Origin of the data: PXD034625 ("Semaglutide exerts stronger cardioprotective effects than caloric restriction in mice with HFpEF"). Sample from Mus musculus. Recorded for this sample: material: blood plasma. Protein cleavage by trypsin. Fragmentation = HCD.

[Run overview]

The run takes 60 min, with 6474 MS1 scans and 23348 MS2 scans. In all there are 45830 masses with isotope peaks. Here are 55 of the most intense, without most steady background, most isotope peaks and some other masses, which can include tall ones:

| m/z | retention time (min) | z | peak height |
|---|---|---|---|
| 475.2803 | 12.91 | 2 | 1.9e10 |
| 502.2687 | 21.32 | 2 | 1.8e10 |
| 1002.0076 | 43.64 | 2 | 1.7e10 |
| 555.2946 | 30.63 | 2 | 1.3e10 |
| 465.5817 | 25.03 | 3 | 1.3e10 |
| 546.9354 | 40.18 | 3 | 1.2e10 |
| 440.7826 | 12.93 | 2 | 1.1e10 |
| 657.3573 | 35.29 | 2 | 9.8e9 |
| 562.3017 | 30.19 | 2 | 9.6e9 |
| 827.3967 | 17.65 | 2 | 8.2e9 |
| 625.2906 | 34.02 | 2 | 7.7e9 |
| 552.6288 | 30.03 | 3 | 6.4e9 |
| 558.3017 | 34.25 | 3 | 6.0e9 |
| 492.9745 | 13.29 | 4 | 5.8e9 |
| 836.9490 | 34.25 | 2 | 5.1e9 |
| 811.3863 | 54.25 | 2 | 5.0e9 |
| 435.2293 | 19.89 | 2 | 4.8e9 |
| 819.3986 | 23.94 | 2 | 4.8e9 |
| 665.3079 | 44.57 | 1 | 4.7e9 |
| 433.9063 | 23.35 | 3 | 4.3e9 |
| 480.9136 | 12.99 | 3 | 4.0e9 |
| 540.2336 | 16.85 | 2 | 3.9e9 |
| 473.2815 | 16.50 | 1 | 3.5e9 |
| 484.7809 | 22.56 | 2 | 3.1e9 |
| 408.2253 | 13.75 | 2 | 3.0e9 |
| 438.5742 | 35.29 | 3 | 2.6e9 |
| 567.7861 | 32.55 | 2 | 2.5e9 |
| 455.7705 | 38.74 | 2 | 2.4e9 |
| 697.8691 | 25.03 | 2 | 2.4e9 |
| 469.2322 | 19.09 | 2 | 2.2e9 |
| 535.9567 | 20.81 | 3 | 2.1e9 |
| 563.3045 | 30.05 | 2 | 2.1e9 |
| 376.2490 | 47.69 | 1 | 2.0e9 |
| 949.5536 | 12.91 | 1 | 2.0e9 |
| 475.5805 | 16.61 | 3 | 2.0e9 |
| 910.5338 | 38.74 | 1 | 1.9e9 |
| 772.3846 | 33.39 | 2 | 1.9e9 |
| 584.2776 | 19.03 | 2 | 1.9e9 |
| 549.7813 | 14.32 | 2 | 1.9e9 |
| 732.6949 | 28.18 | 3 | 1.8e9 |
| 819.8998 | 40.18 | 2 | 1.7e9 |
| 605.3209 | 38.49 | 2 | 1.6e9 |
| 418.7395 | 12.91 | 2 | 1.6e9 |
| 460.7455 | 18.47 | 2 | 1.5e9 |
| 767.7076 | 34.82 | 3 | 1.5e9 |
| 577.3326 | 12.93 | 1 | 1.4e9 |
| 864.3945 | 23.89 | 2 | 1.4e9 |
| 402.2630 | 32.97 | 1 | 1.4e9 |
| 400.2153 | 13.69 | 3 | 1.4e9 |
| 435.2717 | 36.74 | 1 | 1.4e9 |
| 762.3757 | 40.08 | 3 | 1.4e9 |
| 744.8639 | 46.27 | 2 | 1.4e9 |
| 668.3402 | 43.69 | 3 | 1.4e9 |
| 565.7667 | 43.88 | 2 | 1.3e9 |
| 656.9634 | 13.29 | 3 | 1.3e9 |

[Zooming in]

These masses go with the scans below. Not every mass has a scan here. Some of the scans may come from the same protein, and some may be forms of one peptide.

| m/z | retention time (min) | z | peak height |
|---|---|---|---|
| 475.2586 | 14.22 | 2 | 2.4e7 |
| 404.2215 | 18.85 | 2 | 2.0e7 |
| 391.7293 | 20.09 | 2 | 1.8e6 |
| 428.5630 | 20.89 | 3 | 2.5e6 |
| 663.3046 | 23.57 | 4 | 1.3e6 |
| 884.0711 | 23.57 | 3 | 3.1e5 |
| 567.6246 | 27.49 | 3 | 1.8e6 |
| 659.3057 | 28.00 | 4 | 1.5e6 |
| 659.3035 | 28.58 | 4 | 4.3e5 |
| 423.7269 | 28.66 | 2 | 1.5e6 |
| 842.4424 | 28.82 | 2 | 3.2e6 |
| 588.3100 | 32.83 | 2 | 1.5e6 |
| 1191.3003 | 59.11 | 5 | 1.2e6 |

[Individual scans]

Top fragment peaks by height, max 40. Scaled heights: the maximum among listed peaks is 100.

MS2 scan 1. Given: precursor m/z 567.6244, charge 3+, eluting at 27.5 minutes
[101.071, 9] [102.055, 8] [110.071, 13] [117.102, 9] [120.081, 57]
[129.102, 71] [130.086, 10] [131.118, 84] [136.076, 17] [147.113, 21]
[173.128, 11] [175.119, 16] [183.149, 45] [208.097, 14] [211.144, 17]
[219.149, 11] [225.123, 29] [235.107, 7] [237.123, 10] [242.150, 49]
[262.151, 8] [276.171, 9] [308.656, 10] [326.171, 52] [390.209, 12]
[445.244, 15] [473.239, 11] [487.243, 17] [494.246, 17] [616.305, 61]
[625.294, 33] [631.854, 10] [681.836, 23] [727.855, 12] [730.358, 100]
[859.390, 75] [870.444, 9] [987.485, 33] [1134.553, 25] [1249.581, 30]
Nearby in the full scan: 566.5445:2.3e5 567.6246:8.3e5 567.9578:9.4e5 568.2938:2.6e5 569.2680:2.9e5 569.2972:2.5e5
Marked peaks:
175.119 → y1
262.151 → y2
390.209 → y3
616.305 → y5
308.656 → y5^2
859.390 → y7
987.485 → y8
494.246 → y8^2
1134.553 → y9
1249.581 → y10
625.294 → y10^2
681.836 → y11^2
487.243 → y12^3
242.150 → b2
225.123 → b2-NH3
183.149 → internal PL-CO
211.144 → internal PL
276.171 → internal FK
326.171 → internal PLD
473.239 → internal PLDF
101.071 → imm Q
102.055 → imm E
120.081 → imm F
Shortlist:
1. LQPLDFKENPEQSR: 0.99
Source protein: Antithrombin-III (Serpinc1, P32261)

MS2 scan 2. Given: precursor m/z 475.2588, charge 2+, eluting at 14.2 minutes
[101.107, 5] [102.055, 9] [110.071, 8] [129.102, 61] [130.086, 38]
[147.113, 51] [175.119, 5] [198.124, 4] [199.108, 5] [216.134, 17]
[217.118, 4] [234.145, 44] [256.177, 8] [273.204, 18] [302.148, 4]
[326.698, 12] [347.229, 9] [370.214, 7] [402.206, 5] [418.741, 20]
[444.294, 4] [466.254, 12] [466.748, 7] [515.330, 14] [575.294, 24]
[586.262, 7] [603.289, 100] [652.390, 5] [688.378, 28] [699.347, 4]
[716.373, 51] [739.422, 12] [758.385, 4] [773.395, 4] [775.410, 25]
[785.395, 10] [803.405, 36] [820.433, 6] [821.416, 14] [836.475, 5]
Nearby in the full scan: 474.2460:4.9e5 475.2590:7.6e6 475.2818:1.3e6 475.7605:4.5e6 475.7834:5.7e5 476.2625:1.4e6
Marked peaks:
147.113 → y1
234.145 → y2
347.229 → y3
256.177 → b2
603.289 → b4
302.148 → b4^2
716.373 → b5
803.405 → b6
402.206 → b6^2
129.102 → y1-H2O
130.086 → y1-NH3
216.134 → y2-H2O
217.118 → y2-NH3
586.262 → b4-NH3
699.347 → b5-NH3
785.395 → b6-H2O
575.294 → a4
688.378 → a5
775.410 → a6
466.254 → parent-H2O^2
466.748 → parent-NH3^2
101.107 → imm K
102.055 → imm E
Shortlist:
1. RVW(+31.99)ELSK: 0.90
Source protein: Antithrombin-III (Serpinc1, P32261)

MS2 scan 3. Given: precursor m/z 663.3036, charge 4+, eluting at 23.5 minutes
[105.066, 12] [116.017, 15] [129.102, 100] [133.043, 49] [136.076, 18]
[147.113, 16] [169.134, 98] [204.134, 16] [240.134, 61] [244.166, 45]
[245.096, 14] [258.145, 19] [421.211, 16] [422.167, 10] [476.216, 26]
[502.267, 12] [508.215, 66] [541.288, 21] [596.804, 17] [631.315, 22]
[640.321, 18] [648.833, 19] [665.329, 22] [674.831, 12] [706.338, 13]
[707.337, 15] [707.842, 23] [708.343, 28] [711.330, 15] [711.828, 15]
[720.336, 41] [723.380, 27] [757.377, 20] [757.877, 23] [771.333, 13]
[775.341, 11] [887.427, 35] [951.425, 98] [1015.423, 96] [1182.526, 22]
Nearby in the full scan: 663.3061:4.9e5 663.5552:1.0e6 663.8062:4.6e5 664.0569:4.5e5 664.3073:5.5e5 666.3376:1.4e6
Marked peaks:
147.113 → y1
204.134 → y2
771.333 → y6
1015.423 → y8
508.215 → y8^2
258.145 → b2
502.267 → b4
665.329 → b5
596.804 → b10^2
640.321 → b11^2
720.336 → b12^2
129.102 → y1-H2O
707.337 → y6-CH4SO
951.425 → y8-CH4SO
476.216 → y8-CH4SO^2
240.134 → b2-H2O
631.315 → b11-H2O^2
711.330 → b12-H2O^2
711.828 → b12-NH3^2
133.043 → imm C(cam)
136.076 → imm Y
Shortlist:
1. KEPFYKVDGQSC(+57.02)PVPM(+15.99)M(+15.99)YQEGK: 0.90
Source protein: Antithrombin-III (Serpinc1, P32261)

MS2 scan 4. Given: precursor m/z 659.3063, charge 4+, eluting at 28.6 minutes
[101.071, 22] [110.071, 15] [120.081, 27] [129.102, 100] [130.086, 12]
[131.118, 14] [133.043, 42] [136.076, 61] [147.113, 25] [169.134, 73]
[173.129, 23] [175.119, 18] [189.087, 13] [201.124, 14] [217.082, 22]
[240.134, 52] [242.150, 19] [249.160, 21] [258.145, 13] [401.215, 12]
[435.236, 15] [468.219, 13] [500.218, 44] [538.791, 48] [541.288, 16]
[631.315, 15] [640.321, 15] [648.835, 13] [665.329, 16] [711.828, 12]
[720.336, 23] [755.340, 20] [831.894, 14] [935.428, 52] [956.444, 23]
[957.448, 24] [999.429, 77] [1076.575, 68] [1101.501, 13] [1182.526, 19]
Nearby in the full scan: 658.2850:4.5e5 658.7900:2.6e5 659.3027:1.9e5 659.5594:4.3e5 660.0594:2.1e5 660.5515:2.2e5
Compared with scan 3, this peptide measures about 15.99 Da lighter. The peaks in common include that scan's b2, b5, b11^2, b12^2 and y1. Shifted by that mass, divided by the ion's charge: that scan's y6 to 755.340, y8 to 999.429, y8^2 to 500.218.
Marked peaks:
147.113 → y1
755.340 → y6
999.429 → y8
500.218 → y8^2
258.145 → b2
665.329 → b5
640.321 → b11^2
720.336 → b12^2
129.102 → y1-H2O
130.086 → y1-NH3
935.428 → y8-CH4SO
468.219 → y8-CH4SO^2
240.134 → b2-H2O
631.315 → b11-H2O^2
711.828 → b12-NH3^2
101.071 → imm Q
120.081 → imm F
133.043 → imm C(cam)
136.076 → imm Y
Shortlist:
1. KEPFYKVDGQSC(+57.02)PVPM(+15.99)MYQEGK: 0.80
2. KEPFYKVDGQSC(+57.02)PVPMM(+15.99)YQEGK: 0.05
The fragments leave the site open.
Source protein: Antithrombin-III (Serpinc1, P32261)

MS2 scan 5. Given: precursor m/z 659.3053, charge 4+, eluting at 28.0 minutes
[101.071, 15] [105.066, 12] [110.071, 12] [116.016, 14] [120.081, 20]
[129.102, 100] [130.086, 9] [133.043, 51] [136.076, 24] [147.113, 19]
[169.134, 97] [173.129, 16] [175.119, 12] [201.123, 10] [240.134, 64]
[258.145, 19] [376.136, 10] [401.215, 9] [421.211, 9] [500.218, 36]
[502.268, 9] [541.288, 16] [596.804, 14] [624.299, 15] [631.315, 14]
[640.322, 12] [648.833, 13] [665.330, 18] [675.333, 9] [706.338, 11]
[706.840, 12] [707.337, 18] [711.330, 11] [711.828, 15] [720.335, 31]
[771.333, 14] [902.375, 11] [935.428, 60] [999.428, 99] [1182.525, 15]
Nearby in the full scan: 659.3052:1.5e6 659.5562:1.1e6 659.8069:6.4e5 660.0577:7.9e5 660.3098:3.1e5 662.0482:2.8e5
Relative to scan 3, the neutral mass is about 15.99 Da lighter. Recurring here: that scan's b2, b4, b5, b10^2, b11^2, b12^2, y1 and y6. Shifted by that mass, divided by the ion's charge: scan 3's y8 to 999.428, y8^2 to 500.218.
Marked peaks:
147.113 → y1
624.299 → y5
771.333 → y6
902.375 → y7
999.428 → y8
500.218 → y8^2
258.145 → b2
502.268 → b4
665.330 → b5
596.804 → b10^2
640.322 → b11^2
720.335 → b12^2
129.102 → y1-H2O
130.086 → y1-NH3
707.337 → y6-CH4SO
935.428 → y8-CH4SO
240.134 → b2-H2O
631.315 → b11-H2O^2
711.330 → b12-H2O^2
711.828 → b12-NH3^2
376.136 → internal PMM(+15.99)
101.071 → imm Q
120.081 → imm F
133.043 → imm C(cam)
136.076 → imm Y
Shortlist:
1. KEPFYKVDGQSC(+57.02)PVPMM(+15.99)YQEGK: 0.95
Source protein: Antithrombin-III (Serpinc1, P32261)

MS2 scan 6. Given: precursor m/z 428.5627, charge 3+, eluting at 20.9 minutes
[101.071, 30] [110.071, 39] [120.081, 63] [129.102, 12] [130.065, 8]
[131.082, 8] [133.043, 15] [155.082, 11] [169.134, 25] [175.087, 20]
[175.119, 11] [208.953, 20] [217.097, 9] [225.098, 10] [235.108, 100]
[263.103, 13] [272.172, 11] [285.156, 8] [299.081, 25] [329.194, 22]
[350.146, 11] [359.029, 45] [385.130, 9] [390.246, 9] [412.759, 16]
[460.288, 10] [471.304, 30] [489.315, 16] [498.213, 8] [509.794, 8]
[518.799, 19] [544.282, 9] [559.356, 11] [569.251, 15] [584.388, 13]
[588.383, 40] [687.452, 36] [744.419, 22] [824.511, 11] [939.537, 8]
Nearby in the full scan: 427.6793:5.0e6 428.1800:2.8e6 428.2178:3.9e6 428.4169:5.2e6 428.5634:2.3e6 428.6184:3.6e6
Marked peaks:
175.119 → y1
272.172 → y2
471.304 → y4
584.388 → y5
744.419 → y6
544.282 → y9^2
169.134 → a2
133.043 → imm C(cam)
Shortlist:
1. PVDDIC(+57.02)IAKPR: 0.90
Source protein: Antithrombin-III (Serpinc1, P32261)

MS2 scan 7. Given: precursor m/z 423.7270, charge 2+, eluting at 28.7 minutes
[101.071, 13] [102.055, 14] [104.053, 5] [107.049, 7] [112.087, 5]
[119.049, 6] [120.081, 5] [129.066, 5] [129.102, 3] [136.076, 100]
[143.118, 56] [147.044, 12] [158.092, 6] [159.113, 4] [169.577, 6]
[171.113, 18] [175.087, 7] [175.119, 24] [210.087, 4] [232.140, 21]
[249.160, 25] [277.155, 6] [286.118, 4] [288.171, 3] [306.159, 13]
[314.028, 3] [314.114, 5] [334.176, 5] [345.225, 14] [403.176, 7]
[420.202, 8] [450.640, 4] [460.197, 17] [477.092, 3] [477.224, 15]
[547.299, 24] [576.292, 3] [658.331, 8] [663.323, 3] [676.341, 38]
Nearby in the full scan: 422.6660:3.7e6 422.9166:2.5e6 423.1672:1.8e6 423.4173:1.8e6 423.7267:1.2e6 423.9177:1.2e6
Marked peaks:
175.119 → y1
232.140 → y2
345.225 → y3
547.299 → y4
676.341 → y5
171.113 → b2
158.092 → y1-NH3
658.331 → y5-H2O
143.118 → a2
102.055 → imm E
112.087 → imm R-NH3
Shortlist:
1. GLEW(+15.99)IGR: 0.90
Source protein: Igh protein (Igh, Q52L51) (or a close relative)

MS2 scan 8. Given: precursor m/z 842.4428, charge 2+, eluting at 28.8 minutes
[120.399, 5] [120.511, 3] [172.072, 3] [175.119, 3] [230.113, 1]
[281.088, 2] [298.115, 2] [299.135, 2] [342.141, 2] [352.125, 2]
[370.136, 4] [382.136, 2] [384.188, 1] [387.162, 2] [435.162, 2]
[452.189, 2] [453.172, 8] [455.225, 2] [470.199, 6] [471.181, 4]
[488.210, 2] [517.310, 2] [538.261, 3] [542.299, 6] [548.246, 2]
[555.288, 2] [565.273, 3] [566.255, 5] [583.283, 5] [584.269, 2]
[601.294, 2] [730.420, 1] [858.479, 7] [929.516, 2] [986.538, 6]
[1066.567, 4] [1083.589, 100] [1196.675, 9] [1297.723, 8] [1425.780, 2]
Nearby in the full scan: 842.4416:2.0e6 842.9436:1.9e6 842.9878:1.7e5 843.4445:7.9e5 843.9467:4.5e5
Marked peaks:
175.119 → y1
517.310 → y4
730.420 → y6
858.479 → y8
929.516 → y9
986.538 → y10
1083.589 → y11
542.299 → y11^2
1196.675 → y12
1297.723 → y13
1425.780 → y15
172.072 → b2
387.162 → b5
488.210 → b6
601.294 → b7
1066.567 → y11-NH3
298.115 → b4-H2O
370.136 → b5-NH3
470.199 → b6-H2O
471.181 → b6-NH3
583.283 → b7-H2O
584.269 → b7-NH3
230.113 → internal QT
Shortlist:
1. NGSGATLPGAGANVQTLR: 0.99
Source protein: Sulfhydryl oxidase 1 (Qsox1, Q8BND5)

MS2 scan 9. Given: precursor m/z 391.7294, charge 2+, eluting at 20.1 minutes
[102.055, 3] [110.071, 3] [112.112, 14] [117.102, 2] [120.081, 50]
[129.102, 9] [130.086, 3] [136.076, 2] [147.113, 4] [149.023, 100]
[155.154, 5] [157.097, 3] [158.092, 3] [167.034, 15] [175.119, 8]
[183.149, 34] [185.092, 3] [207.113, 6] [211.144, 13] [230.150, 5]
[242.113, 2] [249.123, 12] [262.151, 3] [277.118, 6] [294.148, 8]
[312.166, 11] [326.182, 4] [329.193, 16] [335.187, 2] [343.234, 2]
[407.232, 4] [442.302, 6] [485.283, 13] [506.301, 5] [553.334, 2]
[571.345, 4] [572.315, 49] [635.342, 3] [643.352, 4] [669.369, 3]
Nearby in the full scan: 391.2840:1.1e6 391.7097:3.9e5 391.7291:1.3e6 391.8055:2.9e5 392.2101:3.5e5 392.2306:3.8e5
Marked peaks:
175.119 → y1
329.193 → y3
485.283 → y5
572.315 → y6
643.352 → y7
211.144 → b2
158.092 → y1-NH3
312.166 → y3-NH3
112.112 → a1
183.149 → a2
Shortlist:
1. (+26.02)-LASGVPGR: 0.80
2. anything else: 0.20
Source protein: a variant or close relative of Immunoglobulin kappa variable 4-57-1 (Igkv4-57-1, A0A075B5M4), if the peptide is right

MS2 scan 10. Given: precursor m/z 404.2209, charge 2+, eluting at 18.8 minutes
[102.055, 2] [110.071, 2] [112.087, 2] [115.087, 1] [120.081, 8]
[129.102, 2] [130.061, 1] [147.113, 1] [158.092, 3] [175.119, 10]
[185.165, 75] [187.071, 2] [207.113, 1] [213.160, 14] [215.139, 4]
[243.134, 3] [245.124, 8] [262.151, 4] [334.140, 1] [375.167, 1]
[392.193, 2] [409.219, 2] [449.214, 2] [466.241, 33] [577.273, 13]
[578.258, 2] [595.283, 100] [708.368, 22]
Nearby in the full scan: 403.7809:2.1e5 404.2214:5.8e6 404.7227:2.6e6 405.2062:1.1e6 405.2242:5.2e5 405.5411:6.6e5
Marked peaks:
175.119 → y1
262.151 → y2
409.219 → y3
466.241 → y4
595.283 → y5
708.368 → y6
213.160 → b2
158.092 → y1-NH3
245.124 → y2-NH3
392.193 → y3-NH3
449.214 → y4-NH3
577.273 → y5-H2O
578.258 → y5-NH3
185.165 → a2
187.071 → internal EG
215.139 → internal IE-CO
243.134 → internal IE
334.140 → internal EGF
102.055 → imm E
112.087 → imm R-NH3
120.081 → imm F
Shortlist:
1. VIEGFSR: 0.99
Source protein: Suprabasin (Sbsn, Q8CIT9)

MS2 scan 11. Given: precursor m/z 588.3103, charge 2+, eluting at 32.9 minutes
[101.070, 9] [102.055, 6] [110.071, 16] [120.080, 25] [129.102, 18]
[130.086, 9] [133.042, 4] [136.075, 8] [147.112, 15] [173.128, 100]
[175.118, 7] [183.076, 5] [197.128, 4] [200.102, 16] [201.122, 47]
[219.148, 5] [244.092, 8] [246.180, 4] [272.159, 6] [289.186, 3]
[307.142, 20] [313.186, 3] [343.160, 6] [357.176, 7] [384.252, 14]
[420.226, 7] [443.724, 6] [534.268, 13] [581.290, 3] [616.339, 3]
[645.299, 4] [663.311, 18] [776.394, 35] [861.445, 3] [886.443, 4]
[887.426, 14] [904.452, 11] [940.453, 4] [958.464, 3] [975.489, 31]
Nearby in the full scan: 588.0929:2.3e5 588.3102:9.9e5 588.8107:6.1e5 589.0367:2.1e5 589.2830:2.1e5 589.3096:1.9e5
Marked peaks:
147.112 → y1
307.142 → y2
420.226 → y3
534.268 → y4
663.311 → y5
776.394 → y6
904.452 → y7
975.489 → y8
201.122 → b2
272.159 → b3
129.102 → y1-H2O
130.086 → y1-NH3
645.299 → y5-H2O
886.443 → y7-H2O
887.426 → y7-NH3
443.724 → y7-H2O^2
958.464 → y8-NH3
173.128 → a2
200.102 → internal AQ
244.092 → internal EN
313.186 → internal LAQ
357.176 → internal LEN
101.070 → imm Q
102.055 → imm E
133.042 → imm C(cam)
Shortlist:
1. SLAQLENLC(+57.02)K: 0.99
Source protein: Exportin-7 (Xpo7, Q9EPK7)

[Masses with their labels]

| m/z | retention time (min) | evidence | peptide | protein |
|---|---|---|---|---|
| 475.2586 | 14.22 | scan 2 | RVW(+31.99)ELSK | Serpinc1 |
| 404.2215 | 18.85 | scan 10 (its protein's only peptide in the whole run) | VIEGFSR | Sbsn (rests on one peptide) |
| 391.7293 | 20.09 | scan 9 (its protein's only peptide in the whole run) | (+26.02)-LASGVPGR (uncertain) | a variant or close relative of Igkv4-57-1, if the peptide is right (rests on one peptide) |
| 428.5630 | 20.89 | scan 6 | PVDDIC(+57.02)IAKPR | Serpinc1 |
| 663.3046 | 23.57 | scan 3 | KEPFYKVDGQSC(+57.02)PVPM(+15.99)M(+15.99)YQEGK | Serpinc1 |
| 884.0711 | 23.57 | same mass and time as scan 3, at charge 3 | KEPFYKVDGQSC(+57.02)PVPM(+15.99)M(+15.99)YQEGK | Serpinc1 |
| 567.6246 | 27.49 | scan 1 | LQPLDFKENPEQSR | Serpinc1 |
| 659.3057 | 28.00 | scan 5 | KEPFYKVDGQSC(+57.02)PVPMM(+15.99)YQEGK | Serpinc1 |
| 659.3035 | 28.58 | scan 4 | KEPFYKVDGQSC(+57.02)PVPM(+15.99)MYQEGK (site uncertain) | Serpinc1 |
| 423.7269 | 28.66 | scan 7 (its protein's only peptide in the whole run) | GLEW(+15.99)IGR | Igh (or a close relative) (rests on one peptide) |
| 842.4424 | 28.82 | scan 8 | NGSGATLPGAGANVQTLR | Qsox1 |
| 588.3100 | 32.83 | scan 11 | SLAQLENLC(+57.02)K | Xpo7 |
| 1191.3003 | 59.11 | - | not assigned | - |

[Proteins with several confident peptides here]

- Scans 1, 2, 3, 4, 5 and 6: 4 peptides of Antithrombin-III (Serpinc1, P32261). These scans cover residues 36-46, 80-86, 203-216 and 269-290 of its 465 residues.